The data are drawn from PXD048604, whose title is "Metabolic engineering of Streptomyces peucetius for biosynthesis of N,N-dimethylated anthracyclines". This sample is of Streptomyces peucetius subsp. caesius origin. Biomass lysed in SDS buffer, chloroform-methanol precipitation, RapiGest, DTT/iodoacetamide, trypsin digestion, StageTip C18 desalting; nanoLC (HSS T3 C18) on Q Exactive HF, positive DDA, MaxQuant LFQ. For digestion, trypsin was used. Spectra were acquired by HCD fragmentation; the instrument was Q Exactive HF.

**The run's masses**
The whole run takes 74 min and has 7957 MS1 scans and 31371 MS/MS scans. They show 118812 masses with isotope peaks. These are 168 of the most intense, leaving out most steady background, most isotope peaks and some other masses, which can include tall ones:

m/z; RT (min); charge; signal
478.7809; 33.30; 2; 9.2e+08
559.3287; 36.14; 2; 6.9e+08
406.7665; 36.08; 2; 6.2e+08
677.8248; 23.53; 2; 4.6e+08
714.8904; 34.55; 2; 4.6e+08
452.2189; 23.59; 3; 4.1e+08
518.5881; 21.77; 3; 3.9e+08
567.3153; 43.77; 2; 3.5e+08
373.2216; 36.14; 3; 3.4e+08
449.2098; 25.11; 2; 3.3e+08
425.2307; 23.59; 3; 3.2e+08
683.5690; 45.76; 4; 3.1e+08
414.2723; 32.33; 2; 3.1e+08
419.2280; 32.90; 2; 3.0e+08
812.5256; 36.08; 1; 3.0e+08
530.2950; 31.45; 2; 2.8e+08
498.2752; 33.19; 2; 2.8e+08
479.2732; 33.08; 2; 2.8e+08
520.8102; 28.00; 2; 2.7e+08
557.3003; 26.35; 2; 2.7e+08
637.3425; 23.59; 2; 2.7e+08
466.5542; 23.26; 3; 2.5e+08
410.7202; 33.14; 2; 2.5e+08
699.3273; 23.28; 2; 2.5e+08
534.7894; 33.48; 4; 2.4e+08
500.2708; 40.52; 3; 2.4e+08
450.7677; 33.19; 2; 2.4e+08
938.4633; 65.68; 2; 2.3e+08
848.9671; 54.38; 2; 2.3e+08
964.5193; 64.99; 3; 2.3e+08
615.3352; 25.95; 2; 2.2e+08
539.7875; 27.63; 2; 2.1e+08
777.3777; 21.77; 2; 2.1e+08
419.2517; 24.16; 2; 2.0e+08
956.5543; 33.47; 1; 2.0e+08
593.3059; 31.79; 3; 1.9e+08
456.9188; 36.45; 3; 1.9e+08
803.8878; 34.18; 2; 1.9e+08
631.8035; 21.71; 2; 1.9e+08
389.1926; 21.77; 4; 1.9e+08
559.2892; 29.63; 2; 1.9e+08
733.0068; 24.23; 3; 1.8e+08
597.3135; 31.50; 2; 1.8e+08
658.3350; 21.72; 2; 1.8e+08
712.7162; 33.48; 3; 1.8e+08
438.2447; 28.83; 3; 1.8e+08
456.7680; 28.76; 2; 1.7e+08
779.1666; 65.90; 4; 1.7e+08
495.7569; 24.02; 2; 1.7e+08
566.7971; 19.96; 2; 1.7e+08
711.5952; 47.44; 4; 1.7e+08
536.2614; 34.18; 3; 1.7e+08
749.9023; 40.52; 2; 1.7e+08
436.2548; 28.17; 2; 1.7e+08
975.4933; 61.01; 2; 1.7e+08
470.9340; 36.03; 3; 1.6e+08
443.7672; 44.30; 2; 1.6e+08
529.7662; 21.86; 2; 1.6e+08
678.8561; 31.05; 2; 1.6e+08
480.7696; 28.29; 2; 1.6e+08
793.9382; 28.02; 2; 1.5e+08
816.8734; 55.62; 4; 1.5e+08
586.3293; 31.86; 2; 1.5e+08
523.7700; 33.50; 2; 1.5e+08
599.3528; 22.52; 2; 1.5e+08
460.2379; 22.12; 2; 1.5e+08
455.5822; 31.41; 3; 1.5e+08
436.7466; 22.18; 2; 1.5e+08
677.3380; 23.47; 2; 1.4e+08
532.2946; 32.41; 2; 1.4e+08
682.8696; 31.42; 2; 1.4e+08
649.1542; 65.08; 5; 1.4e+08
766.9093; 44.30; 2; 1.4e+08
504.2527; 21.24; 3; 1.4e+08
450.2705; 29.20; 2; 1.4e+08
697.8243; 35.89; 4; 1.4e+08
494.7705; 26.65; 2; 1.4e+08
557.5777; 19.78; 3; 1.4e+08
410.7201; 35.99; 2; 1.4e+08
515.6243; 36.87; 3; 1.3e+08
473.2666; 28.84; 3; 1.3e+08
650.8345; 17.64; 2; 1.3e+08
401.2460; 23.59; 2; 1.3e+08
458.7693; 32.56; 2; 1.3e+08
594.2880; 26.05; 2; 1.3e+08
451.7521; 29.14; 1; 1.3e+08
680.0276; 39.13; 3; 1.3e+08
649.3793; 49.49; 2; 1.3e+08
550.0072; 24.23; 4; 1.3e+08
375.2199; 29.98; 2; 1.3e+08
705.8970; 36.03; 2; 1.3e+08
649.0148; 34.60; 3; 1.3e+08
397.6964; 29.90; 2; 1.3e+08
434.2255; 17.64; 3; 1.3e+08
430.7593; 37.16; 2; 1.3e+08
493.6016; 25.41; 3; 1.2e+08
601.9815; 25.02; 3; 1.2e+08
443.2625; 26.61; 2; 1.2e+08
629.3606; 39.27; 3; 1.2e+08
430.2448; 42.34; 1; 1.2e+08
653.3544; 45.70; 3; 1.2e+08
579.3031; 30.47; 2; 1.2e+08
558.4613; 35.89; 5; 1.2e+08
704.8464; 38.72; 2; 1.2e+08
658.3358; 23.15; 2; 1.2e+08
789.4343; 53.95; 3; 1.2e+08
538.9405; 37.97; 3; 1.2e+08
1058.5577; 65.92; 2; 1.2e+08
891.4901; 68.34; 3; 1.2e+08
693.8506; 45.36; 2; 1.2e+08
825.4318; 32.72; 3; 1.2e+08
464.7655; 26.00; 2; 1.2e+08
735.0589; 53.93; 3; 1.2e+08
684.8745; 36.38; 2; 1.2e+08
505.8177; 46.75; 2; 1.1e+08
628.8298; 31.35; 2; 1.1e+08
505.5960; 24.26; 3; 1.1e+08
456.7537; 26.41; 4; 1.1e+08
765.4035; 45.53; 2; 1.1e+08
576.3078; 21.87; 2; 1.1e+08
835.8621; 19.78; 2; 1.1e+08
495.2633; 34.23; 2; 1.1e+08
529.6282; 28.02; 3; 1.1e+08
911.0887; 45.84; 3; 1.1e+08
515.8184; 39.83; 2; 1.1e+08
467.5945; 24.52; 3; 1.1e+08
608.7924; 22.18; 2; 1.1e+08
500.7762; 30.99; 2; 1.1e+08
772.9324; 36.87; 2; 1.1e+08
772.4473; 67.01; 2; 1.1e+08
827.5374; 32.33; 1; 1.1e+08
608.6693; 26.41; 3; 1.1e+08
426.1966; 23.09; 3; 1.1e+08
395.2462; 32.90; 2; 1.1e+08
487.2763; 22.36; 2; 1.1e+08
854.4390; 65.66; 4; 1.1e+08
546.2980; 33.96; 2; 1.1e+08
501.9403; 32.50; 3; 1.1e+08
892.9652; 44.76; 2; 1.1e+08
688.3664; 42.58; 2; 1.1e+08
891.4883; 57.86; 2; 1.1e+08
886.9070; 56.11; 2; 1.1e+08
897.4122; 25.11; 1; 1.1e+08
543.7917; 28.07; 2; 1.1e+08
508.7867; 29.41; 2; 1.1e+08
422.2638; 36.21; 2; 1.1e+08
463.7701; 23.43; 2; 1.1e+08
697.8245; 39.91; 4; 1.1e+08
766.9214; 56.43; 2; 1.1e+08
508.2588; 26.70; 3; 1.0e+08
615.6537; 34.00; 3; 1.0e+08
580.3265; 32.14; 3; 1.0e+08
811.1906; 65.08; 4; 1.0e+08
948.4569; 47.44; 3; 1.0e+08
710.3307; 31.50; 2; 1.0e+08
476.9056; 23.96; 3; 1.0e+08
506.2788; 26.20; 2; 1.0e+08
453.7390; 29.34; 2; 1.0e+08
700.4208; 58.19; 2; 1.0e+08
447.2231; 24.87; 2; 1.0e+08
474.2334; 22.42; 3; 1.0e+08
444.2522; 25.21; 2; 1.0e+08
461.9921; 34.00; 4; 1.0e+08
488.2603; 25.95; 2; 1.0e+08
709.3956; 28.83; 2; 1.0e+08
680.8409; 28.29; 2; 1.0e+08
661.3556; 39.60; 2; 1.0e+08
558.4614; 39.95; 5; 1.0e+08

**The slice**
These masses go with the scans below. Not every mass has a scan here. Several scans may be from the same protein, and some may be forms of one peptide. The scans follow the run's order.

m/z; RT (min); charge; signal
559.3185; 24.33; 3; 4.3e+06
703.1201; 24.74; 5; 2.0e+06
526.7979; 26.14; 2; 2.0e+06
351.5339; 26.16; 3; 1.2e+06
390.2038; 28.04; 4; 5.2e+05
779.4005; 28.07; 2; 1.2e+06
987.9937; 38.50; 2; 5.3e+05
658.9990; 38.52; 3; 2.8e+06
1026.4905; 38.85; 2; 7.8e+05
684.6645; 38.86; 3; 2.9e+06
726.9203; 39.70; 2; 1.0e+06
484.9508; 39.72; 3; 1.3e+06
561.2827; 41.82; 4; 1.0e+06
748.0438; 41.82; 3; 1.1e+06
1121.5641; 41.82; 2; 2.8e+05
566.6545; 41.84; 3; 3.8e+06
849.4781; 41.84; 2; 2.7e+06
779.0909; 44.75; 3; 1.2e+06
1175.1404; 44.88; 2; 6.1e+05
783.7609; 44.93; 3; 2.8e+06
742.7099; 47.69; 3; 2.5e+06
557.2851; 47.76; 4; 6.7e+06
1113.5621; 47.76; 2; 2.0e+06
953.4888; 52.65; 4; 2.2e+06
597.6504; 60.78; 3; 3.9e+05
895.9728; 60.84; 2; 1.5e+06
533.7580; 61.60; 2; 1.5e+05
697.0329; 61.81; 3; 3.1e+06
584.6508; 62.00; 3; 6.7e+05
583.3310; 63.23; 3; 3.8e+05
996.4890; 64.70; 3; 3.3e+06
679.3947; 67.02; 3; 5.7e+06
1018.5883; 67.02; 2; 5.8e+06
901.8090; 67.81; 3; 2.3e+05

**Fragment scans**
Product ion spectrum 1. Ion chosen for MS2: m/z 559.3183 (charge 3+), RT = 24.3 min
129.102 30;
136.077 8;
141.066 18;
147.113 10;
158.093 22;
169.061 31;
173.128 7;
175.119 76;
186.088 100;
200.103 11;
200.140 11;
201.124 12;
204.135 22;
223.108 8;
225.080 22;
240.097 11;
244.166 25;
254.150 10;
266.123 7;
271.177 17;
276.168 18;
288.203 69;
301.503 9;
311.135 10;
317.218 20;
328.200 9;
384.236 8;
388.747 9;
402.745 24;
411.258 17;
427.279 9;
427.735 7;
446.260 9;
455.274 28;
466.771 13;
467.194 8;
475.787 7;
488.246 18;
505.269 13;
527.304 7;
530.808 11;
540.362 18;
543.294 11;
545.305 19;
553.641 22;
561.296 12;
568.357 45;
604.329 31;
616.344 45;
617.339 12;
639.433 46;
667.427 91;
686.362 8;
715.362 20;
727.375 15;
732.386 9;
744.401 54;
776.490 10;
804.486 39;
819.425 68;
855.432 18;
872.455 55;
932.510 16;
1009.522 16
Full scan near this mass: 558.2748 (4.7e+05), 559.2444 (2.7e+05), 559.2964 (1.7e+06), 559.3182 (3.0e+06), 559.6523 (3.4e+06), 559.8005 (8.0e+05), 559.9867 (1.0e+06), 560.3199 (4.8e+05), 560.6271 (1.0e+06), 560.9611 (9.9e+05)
Peptide call: RVQAIVHQQAQELR 99%
Source protein: histidine kinase (OGH68_12040, A0ABY6I571)
Peaks accounted for: y1-NH3 at 158.093 | y1 at 175.119 | int(QA) at 200.103 | int(HQ) at 266.123 | y2-NH3 at 271.177 | b5-NH3++ at 276.168 | y2 at 288.203 | b3 at 384.236 | b7++ at 402.745 | a4 at 427.279 | b4 at 455.274 | b8++ at 466.771 | y8++ at 505.269 | b9++ at 530.808 | a5 at 540.362 | y4 at 545.305 | prec-NH3+++ at 553.641 | b5 at 568.357 | y5 at 616.344 | a6 at 639.433 | b6 at 667.427 | b12-NH3++ at 686.362 | y6-NH3 at 727.375 | y6 at 744.401 | a7 at 776.490 | b7 at 804.486 | y7-NH3 at 855.432 | y7 at 872.455 | y8 at 1009.522
Another precursor seems to contribute: ANISQGTELGK [z=2] - y1 at 147.113 | b2 at 186.088 | y2 at 204.135 | y3 at 317.218 | y4 at 446.260 | y6 at 604.329 | y7 at 732.386 | y8 at 819.425 | y9 at 932.510

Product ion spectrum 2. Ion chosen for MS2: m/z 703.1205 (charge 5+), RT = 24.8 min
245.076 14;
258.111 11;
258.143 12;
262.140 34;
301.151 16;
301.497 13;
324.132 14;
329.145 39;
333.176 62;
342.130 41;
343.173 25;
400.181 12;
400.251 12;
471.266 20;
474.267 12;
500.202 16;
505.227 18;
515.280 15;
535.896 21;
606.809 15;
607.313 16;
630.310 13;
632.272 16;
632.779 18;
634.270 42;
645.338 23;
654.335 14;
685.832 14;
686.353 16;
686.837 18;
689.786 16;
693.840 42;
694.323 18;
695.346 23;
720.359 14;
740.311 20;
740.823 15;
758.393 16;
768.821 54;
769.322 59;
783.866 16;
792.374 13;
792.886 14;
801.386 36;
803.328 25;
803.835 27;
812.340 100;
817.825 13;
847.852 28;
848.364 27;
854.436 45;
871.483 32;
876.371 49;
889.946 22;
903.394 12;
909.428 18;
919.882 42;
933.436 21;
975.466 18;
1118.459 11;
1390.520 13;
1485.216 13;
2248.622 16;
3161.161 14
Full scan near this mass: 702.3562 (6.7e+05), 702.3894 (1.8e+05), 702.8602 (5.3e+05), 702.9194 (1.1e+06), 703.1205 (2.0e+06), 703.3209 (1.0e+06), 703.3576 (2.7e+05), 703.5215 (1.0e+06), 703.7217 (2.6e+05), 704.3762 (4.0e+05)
Peptide call: unidentified

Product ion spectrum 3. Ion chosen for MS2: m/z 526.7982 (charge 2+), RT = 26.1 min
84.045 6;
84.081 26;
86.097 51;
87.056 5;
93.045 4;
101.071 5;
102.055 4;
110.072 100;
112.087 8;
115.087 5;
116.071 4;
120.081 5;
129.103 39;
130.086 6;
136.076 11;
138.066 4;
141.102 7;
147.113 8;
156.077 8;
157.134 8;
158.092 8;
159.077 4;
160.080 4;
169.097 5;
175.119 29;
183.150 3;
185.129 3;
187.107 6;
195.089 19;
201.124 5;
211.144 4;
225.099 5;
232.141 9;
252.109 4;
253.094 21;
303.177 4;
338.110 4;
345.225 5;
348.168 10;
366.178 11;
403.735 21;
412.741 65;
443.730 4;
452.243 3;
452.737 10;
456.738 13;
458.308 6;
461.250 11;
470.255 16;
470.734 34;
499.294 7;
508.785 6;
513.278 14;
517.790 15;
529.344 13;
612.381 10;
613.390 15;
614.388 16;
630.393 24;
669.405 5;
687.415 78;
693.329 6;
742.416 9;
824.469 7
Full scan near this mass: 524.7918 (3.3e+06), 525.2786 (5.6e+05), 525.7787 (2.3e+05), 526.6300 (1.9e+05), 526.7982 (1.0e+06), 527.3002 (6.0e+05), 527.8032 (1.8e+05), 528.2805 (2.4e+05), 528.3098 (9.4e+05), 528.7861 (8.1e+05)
Peptide call: IDHGTALIGR 99%
Source protein: histidine kinase (OGH68_12040, A0ABY6I571)
Peaks accounted for: imm. L/I at 86.097 | imm. H at 110.072 | imm. R-NH3 at 112.087 | int(AL-CO) at 157.134 | y1-NH3 at 158.092 | int(GT) at 159.077 | y1 at 175.119 | int(AL) at 185.129 | int(HG) at 195.089 | a2 at 201.124 | int(DH-CO) at 225.099 | y2 at 232.141 | int(DH) at 253.094 | y3 at 345.225 | b3-H2O at 348.168 | b3 at 366.178 | y8-H2O++ at 403.735 | y8++ at 412.741 | y4 at 458.308 | y9-H2O++ at 461.250 | y9++ at 470.255 | prec-H2O++ at 517.790 | y5 at 529.344 | y6-H2O at 612.381 | y6 at 630.393 | y7-H2O at 669.405 | y7 at 687.415 | y8 at 824.469

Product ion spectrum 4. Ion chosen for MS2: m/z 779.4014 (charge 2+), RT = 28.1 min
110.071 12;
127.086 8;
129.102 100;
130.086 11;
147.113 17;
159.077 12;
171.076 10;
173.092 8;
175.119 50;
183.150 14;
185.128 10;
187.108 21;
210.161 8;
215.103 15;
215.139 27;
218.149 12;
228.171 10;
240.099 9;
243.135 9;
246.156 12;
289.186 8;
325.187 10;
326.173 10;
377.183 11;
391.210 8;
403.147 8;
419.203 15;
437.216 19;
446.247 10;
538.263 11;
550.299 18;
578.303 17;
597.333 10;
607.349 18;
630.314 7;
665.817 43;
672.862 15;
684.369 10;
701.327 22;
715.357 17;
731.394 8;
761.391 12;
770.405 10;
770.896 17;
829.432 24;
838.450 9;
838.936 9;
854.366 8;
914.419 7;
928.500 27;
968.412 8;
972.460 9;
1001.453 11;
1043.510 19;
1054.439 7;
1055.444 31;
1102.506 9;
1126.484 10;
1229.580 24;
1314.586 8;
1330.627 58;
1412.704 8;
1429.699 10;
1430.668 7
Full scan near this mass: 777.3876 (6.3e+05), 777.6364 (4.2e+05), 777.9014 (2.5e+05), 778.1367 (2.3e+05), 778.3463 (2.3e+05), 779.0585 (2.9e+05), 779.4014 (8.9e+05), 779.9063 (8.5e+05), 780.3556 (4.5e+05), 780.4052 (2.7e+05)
Peptide call: KVTGEDVKYSFER 99%
Peaks accounted for: y1 at 175.119 | b2-H2O at 210.161 | b2 at 228.171 | int(TGED) at 403.147 | y4 at 538.263 | b6 at 630.314 | y11++ at 665.817 | y5 at 701.327 | y12++ at 715.357 | prec-H2O++ at 770.405 | prec-NH3++ at 770.896 | y6 at 829.432 | y7 at 928.500 | y8 at 1043.510 | y10 at 1229.580 | y11 at 1330.627 | y12 at 1429.699

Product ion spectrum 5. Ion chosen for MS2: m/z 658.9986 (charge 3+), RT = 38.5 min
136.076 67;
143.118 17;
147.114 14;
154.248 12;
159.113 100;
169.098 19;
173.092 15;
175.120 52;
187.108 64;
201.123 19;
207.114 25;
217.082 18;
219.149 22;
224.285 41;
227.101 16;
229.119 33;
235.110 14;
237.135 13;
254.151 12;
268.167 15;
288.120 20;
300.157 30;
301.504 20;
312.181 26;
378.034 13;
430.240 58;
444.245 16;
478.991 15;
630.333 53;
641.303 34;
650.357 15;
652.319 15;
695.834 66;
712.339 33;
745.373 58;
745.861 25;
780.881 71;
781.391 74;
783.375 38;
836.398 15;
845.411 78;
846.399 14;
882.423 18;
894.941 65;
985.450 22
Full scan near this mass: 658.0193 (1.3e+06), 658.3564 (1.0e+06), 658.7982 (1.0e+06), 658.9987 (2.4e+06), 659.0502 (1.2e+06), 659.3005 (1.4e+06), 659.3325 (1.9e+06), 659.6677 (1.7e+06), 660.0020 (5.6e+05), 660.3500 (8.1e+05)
Peptide call: SVVEAVSAEEDLRESAQR 90%
Source protein: histidine kinase (OGH68_12040, A0ABY6I571)
Peaks accounted for: a2 at 159.113 | b2-H2O at 169.098 | y1 at 175.120 | b2 at 187.108 | int(VE-CO) at 201.123 | int(ES) at 217.082 | int(VE) at 229.119 | b3-H2O at 268.167 | int(SAE) at 288.120 | int(VEA) at 300.157 | y7++ at 430.240 | y11++ at 652.319 | y12++ at 695.834 | y13++ at 745.373 | y14++ at 780.881 | y15-H2O++ at 836.398 | y15++ at 845.411 | y16++ at 894.941

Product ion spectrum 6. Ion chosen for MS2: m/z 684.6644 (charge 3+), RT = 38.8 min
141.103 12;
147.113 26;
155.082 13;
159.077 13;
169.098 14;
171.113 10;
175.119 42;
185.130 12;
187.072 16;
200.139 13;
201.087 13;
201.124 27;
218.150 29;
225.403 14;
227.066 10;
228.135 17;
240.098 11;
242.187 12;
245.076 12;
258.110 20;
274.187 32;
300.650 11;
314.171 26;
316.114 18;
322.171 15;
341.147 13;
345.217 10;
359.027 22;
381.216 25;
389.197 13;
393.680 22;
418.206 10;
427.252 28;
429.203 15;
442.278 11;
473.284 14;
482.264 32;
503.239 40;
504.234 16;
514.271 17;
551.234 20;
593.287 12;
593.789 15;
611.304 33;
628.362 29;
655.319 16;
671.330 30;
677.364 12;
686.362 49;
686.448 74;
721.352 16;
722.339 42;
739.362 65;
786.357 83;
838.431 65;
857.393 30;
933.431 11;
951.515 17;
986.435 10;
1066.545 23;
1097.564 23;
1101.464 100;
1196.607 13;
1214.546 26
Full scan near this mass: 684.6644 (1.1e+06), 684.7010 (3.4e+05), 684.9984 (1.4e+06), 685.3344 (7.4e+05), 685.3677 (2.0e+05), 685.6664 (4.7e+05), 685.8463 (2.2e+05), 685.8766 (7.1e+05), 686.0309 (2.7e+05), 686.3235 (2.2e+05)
Peptide call: MTRNPADAEDLVQETYAK 99%
Source protein: Sigma-70 family RNA polymerase sigma factor (OGH68_24415, A0ABY6IL79)
Peaks accounted for: int(PA-CO) at 141.103 | y1 at 147.113 | int(AD-CO) at 159.077 | int(PA) at 169.098 | int(AD) at 187.072 | y2-H2O at 200.139 | int(AE) at 201.087 | y2-NH3 at 201.124 | y2 at 218.150 | int(ED-H2O) at 227.066 | int(VQ) at 228.135 | int(QE-H2O) at 240.098 | int(ED) at 245.076 | int(QE) at 258.110 | b5++ at 300.650 | int(DAE) at 316.114 | y3 at 381.216 | b3 at 389.197 | b7++ at 393.680 | b8++ at 429.203 | y4 at 482.264 | b4 at 503.239 | b10++ at 551.234 | y5-H2O at 593.287 | y5 at 611.304 | b6 at 671.330 | y6-NH3 at 722.339 | y6 at 739.362 | b7 at 786.357 | y7 at 838.431 | b8 at 857.393 | y8 at 951.515 | b9 at 986.435 | y9 at 1066.545 | b10 at 1101.464 | b11 at 1214.546

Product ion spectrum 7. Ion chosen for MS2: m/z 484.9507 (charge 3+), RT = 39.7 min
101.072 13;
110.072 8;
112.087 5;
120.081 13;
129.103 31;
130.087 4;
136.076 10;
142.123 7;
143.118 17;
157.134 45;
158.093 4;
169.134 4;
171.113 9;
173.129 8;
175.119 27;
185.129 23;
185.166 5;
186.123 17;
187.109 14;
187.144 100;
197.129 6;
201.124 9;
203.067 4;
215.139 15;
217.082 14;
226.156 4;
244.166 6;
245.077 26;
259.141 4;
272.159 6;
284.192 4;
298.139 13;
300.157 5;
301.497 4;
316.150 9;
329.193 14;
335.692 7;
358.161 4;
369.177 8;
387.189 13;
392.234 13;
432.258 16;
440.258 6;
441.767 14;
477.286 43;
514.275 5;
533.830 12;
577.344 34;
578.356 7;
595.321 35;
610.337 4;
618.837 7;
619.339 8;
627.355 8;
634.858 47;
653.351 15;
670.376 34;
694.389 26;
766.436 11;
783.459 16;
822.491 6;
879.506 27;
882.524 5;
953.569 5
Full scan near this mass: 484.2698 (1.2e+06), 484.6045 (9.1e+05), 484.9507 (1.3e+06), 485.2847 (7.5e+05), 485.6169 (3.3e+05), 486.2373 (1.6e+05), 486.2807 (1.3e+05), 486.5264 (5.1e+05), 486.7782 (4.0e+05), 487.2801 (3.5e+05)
Peptide call: LADSIAVLGGARPGR 99%
Source protein: histidine kinase (OGH68_12040, A0ABY6I571)
Peaks accounted for: imm. R-NH3 at 112.087 | int(AV-CO) at 143.118 | a2 at 157.134 | y1-NH3 at 158.093 | int(AV) at 171.113 | int(SI-CO) at 173.129 | y1 at 175.119 | b2 at 185.129 | int(SI) at 201.124 | int(DS) at 203.067 | a3 at 272.159 | int(DSI-H2O) at 298.139 | b3 at 300.157 | int(DSI) at 316.150 | y3 at 329.193 | y7++ at 335.692 | b4-H2O at 369.177 | b4 at 387.189 | y8++ at 392.234 | y9++ at 441.767 | y10++ at 477.286 | y11++ at 533.830 | y12++ at 577.344 | y13++ at 634.858 | y7-NH3 at 653.351 | b7 at 670.376 | y8-NH3 at 766.436 | b8 at 783.459 | b10-H2O at 879.506 | y9 at 882.524 | y10 at 953.569

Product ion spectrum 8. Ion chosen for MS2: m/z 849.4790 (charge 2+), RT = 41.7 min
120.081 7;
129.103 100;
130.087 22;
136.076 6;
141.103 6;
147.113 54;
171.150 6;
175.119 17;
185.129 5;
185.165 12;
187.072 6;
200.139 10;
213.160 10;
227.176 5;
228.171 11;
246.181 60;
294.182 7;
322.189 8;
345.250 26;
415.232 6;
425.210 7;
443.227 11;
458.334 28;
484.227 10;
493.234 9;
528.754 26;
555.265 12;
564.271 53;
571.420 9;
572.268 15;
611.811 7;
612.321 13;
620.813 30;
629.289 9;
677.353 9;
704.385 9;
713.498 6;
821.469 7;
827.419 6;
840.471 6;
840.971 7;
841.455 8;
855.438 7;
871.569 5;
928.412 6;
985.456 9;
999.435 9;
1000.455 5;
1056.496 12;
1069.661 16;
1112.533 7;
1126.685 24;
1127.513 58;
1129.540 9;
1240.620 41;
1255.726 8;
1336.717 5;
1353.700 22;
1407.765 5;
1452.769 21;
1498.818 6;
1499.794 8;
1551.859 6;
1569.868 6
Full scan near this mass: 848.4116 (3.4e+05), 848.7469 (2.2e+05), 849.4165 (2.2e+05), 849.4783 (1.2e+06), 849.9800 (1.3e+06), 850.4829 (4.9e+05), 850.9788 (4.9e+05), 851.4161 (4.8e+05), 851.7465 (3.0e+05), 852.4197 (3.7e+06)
Peptide call: KAGGEEGPTSAAAILVVK 99%
Peaks accounted for: y1-H2O at 129.103 | y1-NH3 at 130.087 | y1 at 147.113 | int(AI) at 185.129 | int(LV-CO) at 185.165 | int(GE) at 187.072 | b2 at 200.139 | int(LV) at 213.160 | int(IL) at 227.176 | y2-H2O at 228.171 | y2 at 246.181 | y3 at 345.250 | a5 at 415.232 | b5-H2O at 425.210 | b5 at 443.227 | y4 at 458.334 | b11-H2O++ at 484.227 | b11++ at 493.234 | b12++ at 528.754 | b13-H2O++ at 555.265 | b13++ at 564.271 | y5 at 571.420 | b6 at 572.268 | b14-H2O++ at 611.811 | b14++ at 620.813 | b7 at 629.289 | b15++ at 677.353 | y7 at 713.498 | prec-H2O++ at 840.471 | prec-NH3++ at 840.971 | y9 at 871.569 | b11 at 985.456 | b12 at 1056.496 | y11 at 1069.661 | y12 at 1126.685 | b14 at 1240.620 | y13 at 1255.726 | b15 at 1353.700 | b16 at 1452.769 | y16 at 1498.818

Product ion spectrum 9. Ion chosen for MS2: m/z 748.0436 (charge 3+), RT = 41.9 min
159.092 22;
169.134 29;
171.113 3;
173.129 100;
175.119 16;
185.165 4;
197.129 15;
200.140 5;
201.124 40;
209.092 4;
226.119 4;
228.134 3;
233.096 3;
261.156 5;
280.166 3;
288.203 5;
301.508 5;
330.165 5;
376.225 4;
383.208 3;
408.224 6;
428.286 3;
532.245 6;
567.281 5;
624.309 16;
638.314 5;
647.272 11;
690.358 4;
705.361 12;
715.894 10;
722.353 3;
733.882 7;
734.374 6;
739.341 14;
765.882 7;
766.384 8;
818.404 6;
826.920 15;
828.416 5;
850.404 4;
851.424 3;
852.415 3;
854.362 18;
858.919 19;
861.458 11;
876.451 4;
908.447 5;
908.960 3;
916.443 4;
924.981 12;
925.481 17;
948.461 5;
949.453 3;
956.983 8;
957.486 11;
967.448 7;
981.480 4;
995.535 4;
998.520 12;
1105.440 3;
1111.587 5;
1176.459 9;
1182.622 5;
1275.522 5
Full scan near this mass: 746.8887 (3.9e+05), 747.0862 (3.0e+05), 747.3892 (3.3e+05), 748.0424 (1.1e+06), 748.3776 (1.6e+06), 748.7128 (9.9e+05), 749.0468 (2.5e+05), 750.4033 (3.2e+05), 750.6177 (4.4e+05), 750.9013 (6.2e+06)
Peptide call: SLEPVWSNM[+15.9949]ALHRPAEFNK 99%
Peaks accounted for: imm. W at 159.092 | int(PV-CO) at 169.134 | a2 at 173.129 | int(PV) at 197.129 | b2 at 201.124 | y2 at 261.156 | b3 at 330.165 | int(PVW) at 383.208 | y3 at 408.224 | y12-CH4SO++ at 690.358 | y6 at 705.361 | y12++ at 722.353 | y13-CH4SO++ at 733.882 | y13++ at 765.882 | y13++ isotope at 766.384 | y14-CH4SO++ at 826.920 | y14-NH3++ at 850.404 | y14++ at 858.919 | y7 at 861.458 | y15-CH4SO++ at 876.451 | y15++ at 908.447 | b16-H2O++ at 908.960 | y16-CH4SO++ at 924.981 | y16-CH4SO++ isotope at 925.481 | y16-NH3++ at 948.461 | y16++ at 956.983 | y16++ isotope at 957.486 | y8-NH3 at 981.480 | y8 at 998.520 | y9 at 1111.587 | y10 at 1182.622

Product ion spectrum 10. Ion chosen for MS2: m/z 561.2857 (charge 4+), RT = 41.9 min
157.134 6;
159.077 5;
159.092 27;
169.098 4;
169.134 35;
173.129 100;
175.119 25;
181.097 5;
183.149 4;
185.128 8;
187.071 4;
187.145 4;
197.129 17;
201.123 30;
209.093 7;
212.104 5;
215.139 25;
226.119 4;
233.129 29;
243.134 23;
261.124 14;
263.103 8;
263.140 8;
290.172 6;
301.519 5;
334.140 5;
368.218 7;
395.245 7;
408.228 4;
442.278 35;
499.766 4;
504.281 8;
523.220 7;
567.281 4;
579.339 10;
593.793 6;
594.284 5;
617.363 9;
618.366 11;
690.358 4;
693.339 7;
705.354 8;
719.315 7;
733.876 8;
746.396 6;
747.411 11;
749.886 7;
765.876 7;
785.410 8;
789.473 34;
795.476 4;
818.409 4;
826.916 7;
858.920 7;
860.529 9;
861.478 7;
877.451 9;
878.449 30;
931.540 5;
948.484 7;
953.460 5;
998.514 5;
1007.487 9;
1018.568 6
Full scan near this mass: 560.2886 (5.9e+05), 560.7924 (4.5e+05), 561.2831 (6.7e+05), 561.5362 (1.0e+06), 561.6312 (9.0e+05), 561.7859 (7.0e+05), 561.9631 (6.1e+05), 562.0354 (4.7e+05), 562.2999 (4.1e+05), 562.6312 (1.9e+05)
Same neutral mass as scan 9, in a different charge state and at about the same time. The peaks in common include scan 9's b2, y3, y6, y8, y13++ and y14++.
Peptide call: SLEPVWSNM[+15.9949]ALHRPAEFNK 90%
Peaks accounted for: imm. W at 159.092 | a2 at 173.129 | b2 at 201.123 | y3 at 408.228 | y8++ at 499.766 | y6 at 705.354 | y13-CH4SO++ at 733.876 | y13++ at 765.876 | y14-CH4SO++ at 826.916 | y14++ at 858.920 | y8 at 998.514
Another precursor seems to contribute: PYFDAASAAPLHPVAR [z=3] - y1 at 175.119 | b2 at 261.124 | y4 at 442.278 | b4 at 523.220 | y5 at 579.339 | y7 at 789.473

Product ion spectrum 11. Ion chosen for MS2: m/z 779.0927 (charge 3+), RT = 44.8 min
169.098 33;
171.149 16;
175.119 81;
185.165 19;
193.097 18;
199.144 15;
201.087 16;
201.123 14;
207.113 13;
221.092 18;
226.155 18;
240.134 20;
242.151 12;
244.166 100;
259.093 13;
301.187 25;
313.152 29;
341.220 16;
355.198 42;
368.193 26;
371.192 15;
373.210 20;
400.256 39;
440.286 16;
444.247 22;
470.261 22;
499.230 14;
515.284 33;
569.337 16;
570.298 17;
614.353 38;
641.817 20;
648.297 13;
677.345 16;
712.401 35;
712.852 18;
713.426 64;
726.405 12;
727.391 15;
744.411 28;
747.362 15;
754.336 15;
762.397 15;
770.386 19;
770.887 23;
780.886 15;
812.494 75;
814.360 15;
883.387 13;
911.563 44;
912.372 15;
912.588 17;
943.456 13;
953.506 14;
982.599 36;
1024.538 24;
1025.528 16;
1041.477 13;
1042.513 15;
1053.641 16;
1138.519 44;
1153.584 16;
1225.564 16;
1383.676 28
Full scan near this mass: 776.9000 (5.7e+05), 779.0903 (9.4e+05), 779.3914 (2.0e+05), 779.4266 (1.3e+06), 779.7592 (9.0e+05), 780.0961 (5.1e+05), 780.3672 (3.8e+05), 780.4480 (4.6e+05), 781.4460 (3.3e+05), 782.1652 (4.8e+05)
Peptide call: KVTAPAGSPSGAEEAAVVVVAAEPK 99%
Peaks accounted for: int(AP) at 169.098 | int(VV-CO) at 171.149 | int(VV) at 199.144 | int(AE) at 201.087 | int(VT) at 201.123 | y2-H2O at 226.155 | int(APA) at 240.134 | int(AAV) at 242.151 | y2 at 244.166 | int(EE) at 259.093 | int(PAGS) at 313.152 | int(AAVV) at 341.220 | y3-H2O at 355.198 | int(EAAV) at 371.192 | y3 at 373.210 | b4 at 400.256 | y4 at 444.247 | y5 at 515.284 | y6 at 614.353 | b14++ at 641.817 | b15++ at 677.345 | b8 at 712.401 | b16++ at 712.852 | y7 at 713.426 | b17++ at 762.397 | y8 at 812.494 | y9 at 911.563 | b11 at 953.506 | y10 at 982.599 | b12 at 1024.538 | y11 at 1053.641 | b13 at 1153.584
Another precursor seems to contribute: GYLSPYMVTDQER [z=2] - y1 at 175.119 | b2 at 221.092 | y5 at 648.297 | y6 at 747.362 | y8 at 1041.477 | y9 at 1138.519 | y10 at 1225.564

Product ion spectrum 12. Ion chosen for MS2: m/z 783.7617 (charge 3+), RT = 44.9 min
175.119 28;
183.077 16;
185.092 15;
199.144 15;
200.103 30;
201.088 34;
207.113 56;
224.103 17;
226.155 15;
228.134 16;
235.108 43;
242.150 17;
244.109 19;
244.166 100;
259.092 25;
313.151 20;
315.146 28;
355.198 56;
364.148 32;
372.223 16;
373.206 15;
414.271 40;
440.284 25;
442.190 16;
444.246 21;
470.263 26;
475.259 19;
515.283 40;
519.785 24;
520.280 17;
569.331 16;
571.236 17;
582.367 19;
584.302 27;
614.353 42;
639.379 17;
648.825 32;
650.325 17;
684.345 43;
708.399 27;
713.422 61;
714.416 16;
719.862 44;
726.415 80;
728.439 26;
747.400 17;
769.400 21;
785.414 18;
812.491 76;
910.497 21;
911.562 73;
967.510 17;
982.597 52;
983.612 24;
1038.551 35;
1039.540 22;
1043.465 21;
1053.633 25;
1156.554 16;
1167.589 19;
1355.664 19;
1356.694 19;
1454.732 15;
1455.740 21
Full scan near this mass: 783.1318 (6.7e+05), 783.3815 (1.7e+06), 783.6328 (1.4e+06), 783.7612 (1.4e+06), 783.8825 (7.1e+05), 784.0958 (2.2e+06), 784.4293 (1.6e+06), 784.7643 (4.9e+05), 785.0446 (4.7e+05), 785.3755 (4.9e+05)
Compared with scan 11, this peptide measures about 14.01 Da heavier. Shared peaks include scan 11's y4, y5, y6, y7, y8, y9, y10 and y11. Moved by the same mass: that scan's b4 to 414.271, b8 to 726.415, b11 to 967.510, b12 to 1038.551, b13 to 1167.589.
Peptide call: K[+14.0157]VTAPAGSPSGAEEAAVVVVAAEPK 85% / another sequence or form 15%
Peaks accounted for: int(AE-H2O) at 183.077 | int(SP) at 185.092 | int(VV) at 199.144 | int(AE) at 201.088 | y2-H2O at 226.155 | int(AAV) at 242.150 | y2 at 244.166 | int(EE) at 259.092 | int(PAGS) at 313.151 | y3-H2O at 355.198 | y3 at 373.206 | b4 at 414.271 | y4 at 444.246 | b11-H2O++ at 475.259 | y5 at 515.283 | b12++ at 519.785 | int(PSGAEE) at 571.236 | b6 at 582.367 | b13++ at 584.302 | y6 at 614.353 | b7 at 639.379 | b14++ at 648.825 | b15++ at 684.345 | b8-H2O at 708.399 | y7 at 713.422 | b16++ at 719.862 | b8 at 726.415 | b17++ at 769.400 | y8 at 812.491 | b10 at 910.497 | y9 at 911.562 | b11 at 967.510 | y10 at 982.597 | b12 at 1038.551 | y11 at 1053.633 | b13 at 1167.589

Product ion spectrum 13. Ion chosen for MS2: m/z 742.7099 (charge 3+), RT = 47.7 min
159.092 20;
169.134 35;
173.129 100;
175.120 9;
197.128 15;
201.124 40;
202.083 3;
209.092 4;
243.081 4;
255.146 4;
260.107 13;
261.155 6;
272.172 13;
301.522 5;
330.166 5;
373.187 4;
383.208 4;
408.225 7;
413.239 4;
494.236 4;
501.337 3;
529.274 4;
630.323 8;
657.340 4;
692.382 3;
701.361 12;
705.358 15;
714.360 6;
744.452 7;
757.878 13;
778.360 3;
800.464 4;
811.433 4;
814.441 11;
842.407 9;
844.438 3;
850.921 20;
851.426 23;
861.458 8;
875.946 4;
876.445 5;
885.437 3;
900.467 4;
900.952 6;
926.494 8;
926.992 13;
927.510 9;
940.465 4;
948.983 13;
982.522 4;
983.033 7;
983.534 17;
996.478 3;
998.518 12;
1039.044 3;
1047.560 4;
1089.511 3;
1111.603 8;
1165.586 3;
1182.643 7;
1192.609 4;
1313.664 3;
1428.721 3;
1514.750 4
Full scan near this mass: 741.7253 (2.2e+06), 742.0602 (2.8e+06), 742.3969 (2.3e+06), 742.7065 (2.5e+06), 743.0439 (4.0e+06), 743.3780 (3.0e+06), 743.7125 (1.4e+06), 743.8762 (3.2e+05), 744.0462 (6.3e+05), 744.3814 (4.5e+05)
Relative to scan 9, this peptide measures about 16.00 Da lighter. Shared peaks include scan 9's b3, y2, y3, y6, y7, y8, y9 and y10. Shifted by that mass, divided by the ion's charge: scan 9's y12++ to 714.360, y13++ to 757.878, y14++ to 850.921, y16++ to 948.983.
Peptide call: SLEPVWSNMALHRPAEFNK 99%
Peaks accounted for: imm. W at 159.092 | int(PV-CO) at 169.134 | a2 at 173.129 | int(PV) at 197.128 | b2 at 201.124 | int(SN) at 202.083 | y2 at 261.155 | b3 at 330.166 | int(VWS) at 373.187 | int(PVW) at 383.208 | y3 at 408.225 | y11++ at 657.340 | y6 at 705.358 | y12++ at 714.360 | y13++ at 757.878 | y14-NH3++ at 842.407 | y7-NH3 at 844.438 | y14++ at 850.921 | y14++ isotope at 851.426 | y7 at 861.458 | b16-H2O++ at 900.952 | y16-NH3++ at 940.465 | y16++ at 948.983 | y8 at 998.518 | y9 at 1111.603 | y10 at 1182.643 | y13 at 1514.750

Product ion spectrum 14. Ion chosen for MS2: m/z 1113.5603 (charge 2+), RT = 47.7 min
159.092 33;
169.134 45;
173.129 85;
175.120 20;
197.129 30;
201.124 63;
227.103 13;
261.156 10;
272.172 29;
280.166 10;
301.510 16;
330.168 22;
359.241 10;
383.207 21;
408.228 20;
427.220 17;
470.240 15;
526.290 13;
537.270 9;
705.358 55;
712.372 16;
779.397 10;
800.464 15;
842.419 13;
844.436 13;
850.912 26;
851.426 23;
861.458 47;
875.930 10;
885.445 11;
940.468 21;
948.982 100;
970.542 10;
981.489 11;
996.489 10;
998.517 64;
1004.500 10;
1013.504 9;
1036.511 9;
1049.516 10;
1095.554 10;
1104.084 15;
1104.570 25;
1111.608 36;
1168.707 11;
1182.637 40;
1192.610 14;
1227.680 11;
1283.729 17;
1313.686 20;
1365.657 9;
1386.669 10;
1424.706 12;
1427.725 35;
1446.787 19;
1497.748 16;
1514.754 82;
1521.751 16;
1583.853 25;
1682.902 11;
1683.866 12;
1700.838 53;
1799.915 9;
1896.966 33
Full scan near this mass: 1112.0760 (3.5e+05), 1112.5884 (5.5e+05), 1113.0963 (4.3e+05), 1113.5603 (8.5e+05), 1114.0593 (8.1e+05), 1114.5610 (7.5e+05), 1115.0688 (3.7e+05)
Same neutral mass as scan 13, in a different charge state and at about the same time. Recurring here: that scan's y6, y7, y8, y9, y10, y13, y14++ and y16++.
Peptide call: SLEPVWSNMALHRPAEFNK 99%
Peaks accounted for: imm. W at 159.092 | int(PV-CO) at 169.134 | a2 at 173.129 | int(PV) at 197.129 | b2 at 201.124 | int(EP) at 227.103 | y2 at 261.156 | b3 at 330.168 | int(PVW) at 383.207 | y3 at 408.228 | b4 at 427.220 | int(PVWS) at 470.240 | b5 at 526.290 | y4 at 537.270 | y6 at 705.358 | b6 at 712.372 | y14-NH3++ at 842.419 | y7-NH3 at 844.436 | y14++ at 850.912 | y7 at 861.458 | y16-NH3++ at 940.468 | y16++ at 948.982 | y8-NH3 at 981.489 | y8 at 998.517 | y17-H2O++ at 1004.500 | y17++ at 1013.504 | prec-H2O++ at 1104.570 | y9 at 1111.608 | y10 at 1182.637 | y11 at 1313.686 | b12 at 1365.657 | y12 at 1427.725 | y13-NH3 at 1497.748 | y13 at 1514.754 | b13 at 1521.751 | y14 at 1700.838 | y15 at 1799.915 | y16 at 1896.966

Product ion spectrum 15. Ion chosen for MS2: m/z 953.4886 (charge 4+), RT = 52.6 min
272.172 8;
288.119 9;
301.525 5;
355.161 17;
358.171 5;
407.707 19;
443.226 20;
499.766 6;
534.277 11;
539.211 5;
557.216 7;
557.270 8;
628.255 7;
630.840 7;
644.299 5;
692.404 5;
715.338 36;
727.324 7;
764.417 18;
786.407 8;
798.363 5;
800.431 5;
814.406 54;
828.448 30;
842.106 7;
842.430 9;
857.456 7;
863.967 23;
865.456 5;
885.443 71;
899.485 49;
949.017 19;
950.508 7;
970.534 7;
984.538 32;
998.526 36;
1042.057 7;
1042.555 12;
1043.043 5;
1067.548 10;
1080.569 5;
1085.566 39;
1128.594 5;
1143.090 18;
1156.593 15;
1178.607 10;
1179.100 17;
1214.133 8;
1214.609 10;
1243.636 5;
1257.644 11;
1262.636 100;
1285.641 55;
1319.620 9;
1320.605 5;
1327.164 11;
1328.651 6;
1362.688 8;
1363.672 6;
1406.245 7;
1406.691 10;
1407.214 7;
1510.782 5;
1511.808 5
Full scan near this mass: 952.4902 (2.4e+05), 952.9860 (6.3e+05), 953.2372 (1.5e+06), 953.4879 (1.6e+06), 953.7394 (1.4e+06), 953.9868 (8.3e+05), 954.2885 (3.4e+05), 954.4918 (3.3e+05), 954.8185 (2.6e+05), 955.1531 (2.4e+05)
Peptide call: DRAVDSAVALSAEPAADSDAVAAGAPGLPGREEVFATVR isolated at M+2 99%
Peaks accounted for: int(SAE) at 288.119 | int(PAAD) at 355.161 | b7++ at 358.171 | b8++ at 407.707 | b9++ at 443.226 | b10++ at 499.766 | b11-H2O++ at 534.277 | int(PAADSD) at 557.216 | b5 at 557.270 | y11++ at 630.840 | b6 at 644.299 | y6 at 692.404 | b7 at 715.338 | y14++ at 764.417 | a8 at 786.407 | b8 at 814.406 | y16++ at 828.448 | y26+++ at 842.106 | y17++ at 863.967 | b9 at 885.443 | y18++ at 899.485 | y19++ at 949.017 | a10 at 970.534 | y20++ at 984.538 | b10 at 998.526 | y21++ at 1042.057 | y21++ isotope at 1042.555 | b11-H2O at 1067.548 | b11 at 1085.566 | a12 at 1128.594 | y23++ at 1143.090 | b12 at 1156.593 | y24++ at 1178.607 | y24++ isotope at 1179.100 | y25++ at 1214.133 | y11-NH3 at 1243.636 | a13 at 1257.644 | y26++ at 1262.636 | b13 at 1285.641 | y27++ at 1327.164 | y28++ at 1362.688

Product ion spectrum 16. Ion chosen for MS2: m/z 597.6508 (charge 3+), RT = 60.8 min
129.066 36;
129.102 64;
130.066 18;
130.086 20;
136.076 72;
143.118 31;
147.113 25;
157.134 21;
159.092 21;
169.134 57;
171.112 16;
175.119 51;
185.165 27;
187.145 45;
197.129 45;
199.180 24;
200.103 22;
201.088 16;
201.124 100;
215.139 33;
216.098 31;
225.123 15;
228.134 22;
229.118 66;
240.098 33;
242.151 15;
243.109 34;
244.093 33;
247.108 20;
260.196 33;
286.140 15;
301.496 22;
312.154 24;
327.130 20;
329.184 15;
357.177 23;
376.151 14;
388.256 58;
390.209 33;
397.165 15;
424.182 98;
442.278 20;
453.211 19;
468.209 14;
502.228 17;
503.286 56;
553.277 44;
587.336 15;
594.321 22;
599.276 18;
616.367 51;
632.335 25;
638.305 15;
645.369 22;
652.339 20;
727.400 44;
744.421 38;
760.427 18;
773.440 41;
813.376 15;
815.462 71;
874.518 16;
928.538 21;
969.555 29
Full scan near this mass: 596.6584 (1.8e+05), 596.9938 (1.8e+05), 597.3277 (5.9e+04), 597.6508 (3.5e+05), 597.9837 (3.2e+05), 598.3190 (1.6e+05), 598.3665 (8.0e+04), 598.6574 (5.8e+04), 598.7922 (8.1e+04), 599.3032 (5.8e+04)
Peptide call: AGNQVEYTLAQLDGALK 99%
Peaks accounted for: b2 at 129.066 | y1-H2O at 129.102 | y1-NH3 at 130.086 | imm. Y at 136.076 | y1 at 147.113 | int(GAL) at 242.151 | b3 at 243.109 | int(DGA) at 244.093 | y2 at 260.196 | int(LDG) at 286.140 | int(QVE) at 357.177 | y4 at 388.256 | b5-NH3 at 453.211 | y5 at 503.286 | b6 at 599.276 | y6 at 616.367 | y12-H2O++ at 652.339 | y7-NH3 at 727.400 | y7 at 744.421 | y8 at 815.462 | y9 at 928.538

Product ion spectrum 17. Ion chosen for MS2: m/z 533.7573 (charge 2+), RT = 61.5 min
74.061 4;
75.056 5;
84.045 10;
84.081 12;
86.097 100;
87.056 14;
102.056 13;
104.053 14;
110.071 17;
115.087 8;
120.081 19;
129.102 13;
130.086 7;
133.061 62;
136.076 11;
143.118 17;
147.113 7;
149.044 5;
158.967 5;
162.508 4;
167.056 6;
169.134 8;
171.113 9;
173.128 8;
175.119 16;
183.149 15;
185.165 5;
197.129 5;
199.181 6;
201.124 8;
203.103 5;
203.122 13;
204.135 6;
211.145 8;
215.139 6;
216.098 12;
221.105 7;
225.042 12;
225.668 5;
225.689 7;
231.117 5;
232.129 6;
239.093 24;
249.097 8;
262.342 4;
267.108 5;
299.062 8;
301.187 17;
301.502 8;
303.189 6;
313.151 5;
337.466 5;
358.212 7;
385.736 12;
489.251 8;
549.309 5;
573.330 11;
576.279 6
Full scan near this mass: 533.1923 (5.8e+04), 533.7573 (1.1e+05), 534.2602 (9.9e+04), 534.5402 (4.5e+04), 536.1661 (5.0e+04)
Peptide call: none found

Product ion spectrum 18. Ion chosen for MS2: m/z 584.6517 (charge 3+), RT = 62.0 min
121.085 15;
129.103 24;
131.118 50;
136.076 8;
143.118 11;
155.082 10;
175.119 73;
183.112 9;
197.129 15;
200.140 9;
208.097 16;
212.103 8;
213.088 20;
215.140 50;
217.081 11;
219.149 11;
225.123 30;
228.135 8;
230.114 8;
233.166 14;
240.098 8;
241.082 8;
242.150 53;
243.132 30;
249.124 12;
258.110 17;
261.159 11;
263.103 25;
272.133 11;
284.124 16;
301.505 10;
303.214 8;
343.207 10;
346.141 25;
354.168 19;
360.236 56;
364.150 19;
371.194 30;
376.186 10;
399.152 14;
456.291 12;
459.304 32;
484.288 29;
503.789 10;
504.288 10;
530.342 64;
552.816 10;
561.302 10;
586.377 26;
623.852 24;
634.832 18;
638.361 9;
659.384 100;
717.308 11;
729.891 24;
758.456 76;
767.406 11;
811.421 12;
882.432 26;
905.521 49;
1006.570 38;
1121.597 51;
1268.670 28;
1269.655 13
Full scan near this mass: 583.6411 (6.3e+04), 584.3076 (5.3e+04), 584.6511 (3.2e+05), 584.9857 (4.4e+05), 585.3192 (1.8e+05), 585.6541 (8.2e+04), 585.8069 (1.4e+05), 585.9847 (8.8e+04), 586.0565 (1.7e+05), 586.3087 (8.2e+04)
Peptide call: IQELFDTFVEAVGKR 99%
Peaks accounted for: y1 at 175.119 | int(EL-CO) at 215.140 | int(DT) at 217.081 | b2-NH3 at 225.123 | int(AVG) at 228.135 | int(QE-CO) at 230.114 | int(LF-CO) at 233.166 | int(QE-H2O) at 240.098 | b2 at 242.150 | int(EL) at 243.132 | int(TF) at 249.124 | int(QE) at 258.110 | int(LF) at 261.159 | int(FD) at 263.103 | y2 at 303.214 | y3-NH3 at 343.207 | int(FDT-H2O) at 346.141 | b3-NH3 at 354.168 | y3 at 360.236 | int(FDT) at 364.150 | b3 at 371.194 | int(LFD) at 376.186 | y4 at 459.304 | y9++ at 503.789 | y9++ isotope at 504.288 | y5 at 530.342 | y10++ at 561.302 | y11++ at 634.832 | y6 at 659.384 | y7 at 758.456 | y14-NH3++ at 811.421 | y8 at 905.521 | y9 at 1006.570 | y10 at 1121.597 | y11 at 1268.670

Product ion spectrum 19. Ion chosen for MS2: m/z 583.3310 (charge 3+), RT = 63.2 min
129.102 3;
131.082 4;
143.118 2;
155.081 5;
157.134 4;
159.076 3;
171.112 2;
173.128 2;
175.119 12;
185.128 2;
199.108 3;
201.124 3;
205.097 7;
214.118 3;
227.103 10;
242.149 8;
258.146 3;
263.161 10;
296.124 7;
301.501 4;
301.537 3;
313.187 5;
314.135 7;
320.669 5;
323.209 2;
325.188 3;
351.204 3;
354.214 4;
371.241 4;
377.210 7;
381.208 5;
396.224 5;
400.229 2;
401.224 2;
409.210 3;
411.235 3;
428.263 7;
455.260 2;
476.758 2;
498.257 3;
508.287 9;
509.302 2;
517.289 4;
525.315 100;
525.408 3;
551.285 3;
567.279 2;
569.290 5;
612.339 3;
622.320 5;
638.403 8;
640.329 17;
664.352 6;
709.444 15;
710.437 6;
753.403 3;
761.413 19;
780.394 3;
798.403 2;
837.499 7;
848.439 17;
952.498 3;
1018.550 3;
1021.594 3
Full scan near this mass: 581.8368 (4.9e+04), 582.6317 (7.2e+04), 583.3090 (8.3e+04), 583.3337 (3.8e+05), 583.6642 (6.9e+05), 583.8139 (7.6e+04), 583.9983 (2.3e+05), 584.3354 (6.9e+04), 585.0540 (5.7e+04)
Peptide call: GTPESIAAALQALPGPVR 99%
Peaks accounted for: a2 at 131.082 | int(PG) at 155.081 | int(IA-CO) at 157.134 | b2 at 159.076 | int(TP-CO) at 171.112 | int(SI-CO) at 173.128 | y1 at 175.119 | int(IA) at 185.128 | int(TP) at 199.108 | int(SI) at 201.124 | int(AAA) at 214.118 | int(PE) at 227.103 | int(LQ) at 242.149 | y5++ at 263.161 | int(PES-H2O) at 296.124 | int(ALQ) at 313.187 | int(PES) at 314.135 | int(PGPV) at 351.204 | y3-NH3 at 354.214 | y3 at 371.241 | y4-NH3 at 411.235 | y4 at 428.263 | int(PESIA) at 498.257 | y5-NH3 at 508.287 | y5 at 525.315 | b6-H2O at 567.279 | int(PESIAA) at 569.290 | y6 at 638.403 | y7 at 709.444 | b9-H2O at 780.394 | b9 at 798.403 | y8 at 837.499
Another precursor seems to contribute: FGISPFGVWR [z=2] - b2 at 205.097 | y4 at 517.289 | y6 at 761.413 | y7 at 848.439 | y9 at 1018.550

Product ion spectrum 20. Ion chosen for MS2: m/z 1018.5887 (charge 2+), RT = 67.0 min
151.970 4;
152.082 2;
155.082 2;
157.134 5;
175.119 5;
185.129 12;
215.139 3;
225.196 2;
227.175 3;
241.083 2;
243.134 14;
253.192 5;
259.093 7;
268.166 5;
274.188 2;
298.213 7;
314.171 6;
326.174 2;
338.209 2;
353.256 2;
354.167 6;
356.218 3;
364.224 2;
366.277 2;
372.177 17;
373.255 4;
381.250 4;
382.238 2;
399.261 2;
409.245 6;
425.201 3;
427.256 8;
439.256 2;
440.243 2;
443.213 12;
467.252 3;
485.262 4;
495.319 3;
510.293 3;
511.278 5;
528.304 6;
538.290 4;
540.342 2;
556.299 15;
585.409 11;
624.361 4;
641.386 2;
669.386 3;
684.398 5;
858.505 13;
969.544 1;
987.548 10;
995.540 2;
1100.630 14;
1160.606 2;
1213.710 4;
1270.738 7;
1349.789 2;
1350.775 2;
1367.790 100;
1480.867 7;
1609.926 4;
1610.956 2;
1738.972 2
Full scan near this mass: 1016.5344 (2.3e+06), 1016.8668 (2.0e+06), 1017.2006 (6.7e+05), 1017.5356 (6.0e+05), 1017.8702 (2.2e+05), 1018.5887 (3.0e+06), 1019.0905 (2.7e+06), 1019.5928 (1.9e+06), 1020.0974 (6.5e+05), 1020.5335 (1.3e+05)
Peptide call: LALEELPGLLEGTDLVVVR 99%
Peaks accounted for: int(PG) at 155.082 | a2 at 157.134 | y1 at 175.119 | b2 at 185.129 | int(LE-CO) at 215.139 | int(LL) at 227.175 | int(EE-H2O) at 241.083 | int(LE) at 243.134 | int(EE) at 259.093 | int(LPG) at 268.166 | y2 at 274.188 | b3 at 298.213 | int(ALE) at 314.171 | int(LLE-H2O) at 338.209 | int(LEE-H2O) at 354.167 | int(LLE) at 356.218 | int(LEE) at 372.177 | y3 at 373.255 | int(LPGL) at 381.250 | a4 at 399.261 | b4-H2O at 409.245 | b4 at 427.256 | int(ALEE) at 443.213 | int(LEEL) at 485.262 | int(PGLLE) at 510.293 | a5 at 528.304 | b5-H2O at 538.290 | b5 at 556.299 | y5 at 585.409 | a6 at 641.386 | b6 at 669.386 | y13++ at 684.398 | y8 at 858.505 | y9-H2O at 969.544 | y9 at 987.548 | y10 at 1100.630 | y11 at 1213.710 | y12 at 1270.738 | y13-H2O at 1349.789 | y13-NH3 at 1350.775 | y13 at 1367.790 | y14 at 1480.867 | y15 at 1609.926 | y16 at 1738.972

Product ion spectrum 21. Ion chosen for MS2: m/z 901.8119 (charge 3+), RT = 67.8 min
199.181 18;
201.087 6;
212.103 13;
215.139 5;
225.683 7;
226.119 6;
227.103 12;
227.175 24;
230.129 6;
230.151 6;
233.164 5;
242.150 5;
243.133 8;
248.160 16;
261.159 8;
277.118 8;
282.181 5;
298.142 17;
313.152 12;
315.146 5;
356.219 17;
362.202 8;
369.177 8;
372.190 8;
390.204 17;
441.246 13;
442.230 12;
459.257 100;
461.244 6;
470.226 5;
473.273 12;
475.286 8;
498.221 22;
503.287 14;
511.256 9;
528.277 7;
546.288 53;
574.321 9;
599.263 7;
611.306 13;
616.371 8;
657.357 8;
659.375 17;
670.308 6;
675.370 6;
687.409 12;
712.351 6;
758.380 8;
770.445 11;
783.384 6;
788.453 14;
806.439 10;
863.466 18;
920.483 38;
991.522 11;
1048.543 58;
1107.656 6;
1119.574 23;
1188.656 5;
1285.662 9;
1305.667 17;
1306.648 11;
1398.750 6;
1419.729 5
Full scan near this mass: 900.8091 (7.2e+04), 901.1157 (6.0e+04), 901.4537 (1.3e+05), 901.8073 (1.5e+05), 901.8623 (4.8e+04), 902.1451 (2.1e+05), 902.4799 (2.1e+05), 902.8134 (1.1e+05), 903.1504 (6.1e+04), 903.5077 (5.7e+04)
Peptide call: LLEFLATPEAAEIWAGAGGFLSPNTK 99%
Peaks accounted for: a2 at 199.181 | int(EA) at 201.087 | int(PN) at 212.103 | int(LE-CO) at 215.139 | int(PE) at 227.103 | b2 at 227.175 | y4++ at 230.129 | y2-H2O at 230.151 | int(FL-CO) at 233.164 | int(LE) at 243.133 | y2 at 248.160 | int(FL) at 261.159 | int(EF) at 277.118 | int(PEA) at 298.142 | int(PNT) at 313.152 | int(WAG) at 315.146 | b3 at 356.219 | y3 at 362.202 | int(PEAA) at 369.177 | int(LEF-H2O) at 372.190 | int(LEF) at 390.204 | y4-H2O at 441.246 | y4-NH3 at 442.230 | y4 at 459.257 | int(PEAAE) at 498.221 | b4 at 503.287 | y5-H2O at 528.277 | y5 at 546.288 | int(PEAAEI) at 611.306 | b5 at 616.371 | y6 at 659.375 | b6 at 687.409 | b7-H2O at 770.445 | b7 at 788.453 | y7 at 806.439 | y8 at 863.466 | y9 at 920.483 | y10 at 991.522 | y11 at 1048.543 | y12 at 1119.574 | b12 at 1285.662 | y13 at 1305.667 | b13 at 1398.750

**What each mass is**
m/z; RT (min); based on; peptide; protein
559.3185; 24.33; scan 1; RVQAIVHQQAQELR; histidine kinase (A0ABY6I571)
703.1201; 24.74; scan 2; unlabelled; -
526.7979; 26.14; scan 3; IDHGTALIGR; histidine kinase (A0ABY6I571)
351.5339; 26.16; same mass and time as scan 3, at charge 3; IDHGTALIGR; histidine kinase (A0ABY6I571)
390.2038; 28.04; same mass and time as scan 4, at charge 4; KVTGEDVKYSFER; -
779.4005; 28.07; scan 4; KVTGEDVKYSFER; -
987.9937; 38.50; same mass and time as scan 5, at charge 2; SVVEAVSAEEDLRESAQR; histidine kinase (A0ABY6I571)
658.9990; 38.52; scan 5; SVVEAVSAEEDLRESAQR; histidine kinase (A0ABY6I571)
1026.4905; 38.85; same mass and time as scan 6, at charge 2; MTRNPADAEDLVQETYAK; Sigma-70 family RNA polymerase sigma factor (A0ABY6IL79)
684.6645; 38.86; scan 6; MTRNPADAEDLVQETYAK; Sigma-70 family RNA polymerase sigma factor (A0ABY6IL79)
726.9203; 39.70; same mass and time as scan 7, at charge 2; LADSIAVLGGARPGR; histidine kinase (A0ABY6I571)
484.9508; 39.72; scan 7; LADSIAVLGGARPGR; histidine kinase (A0ABY6I571)
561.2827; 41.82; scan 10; SLEPVWSNM[+15.9949]ALHRPAEFNK; -
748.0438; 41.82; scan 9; SLEPVWSNM[+15.9949]ALHRPAEFNK; -
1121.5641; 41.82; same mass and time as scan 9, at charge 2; SLEPVWSNM[+15.9949]ALHRPAEFNK; -
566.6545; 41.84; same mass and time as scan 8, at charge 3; KAGGEEGPTSAAAILVVK; -
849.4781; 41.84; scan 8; KAGGEEGPTSAAAILVVK; -
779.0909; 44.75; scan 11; KVTAPAGSPSGAEEAAVVVVAAEPK; -
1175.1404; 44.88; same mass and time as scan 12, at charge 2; K[+14.0157]VTAPAGSPSGAEEAAVVVVAAEPK; -
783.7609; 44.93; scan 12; K[+14.0157]VTAPAGSPSGAEEAAVVVVAAEPK; -
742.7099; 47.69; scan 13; SLEPVWSNMALHRPAEFNK; -
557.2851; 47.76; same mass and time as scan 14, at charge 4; SLEPVWSNMALHRPAEFNK; -
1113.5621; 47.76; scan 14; SLEPVWSNMALHRPAEFNK; -
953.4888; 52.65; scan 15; DRAVDSAVALSAEPAADSDAVAAGAPGLPGREEVFATVR isolated at M+2; -
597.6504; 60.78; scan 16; AGNQVEYTLAQLDGALK; -
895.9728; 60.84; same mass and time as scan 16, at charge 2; AGNQVEYTLAQLDGALK; -
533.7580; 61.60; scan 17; unlabelled; -
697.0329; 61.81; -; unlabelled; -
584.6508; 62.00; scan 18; IQELFDTFVEAVGKR; -
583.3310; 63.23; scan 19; GTPESIAAALQALPGPVR; -
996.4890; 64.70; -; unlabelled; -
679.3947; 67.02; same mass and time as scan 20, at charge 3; LALEELPGLLEGTDLVVVR; -
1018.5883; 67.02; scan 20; LALEELPGLLEGTDLVVVR; -
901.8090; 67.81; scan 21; LLEFLATPEAAEIWAGAGGFLSPNTK; -

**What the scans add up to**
- Scans 1, 3, 5 and 7: 4 peptides of histidine kinase (OGH68_12040, A0ABY6I571). These scans cover residues 131-148, 156-169 and 188-212 of its 510 residues.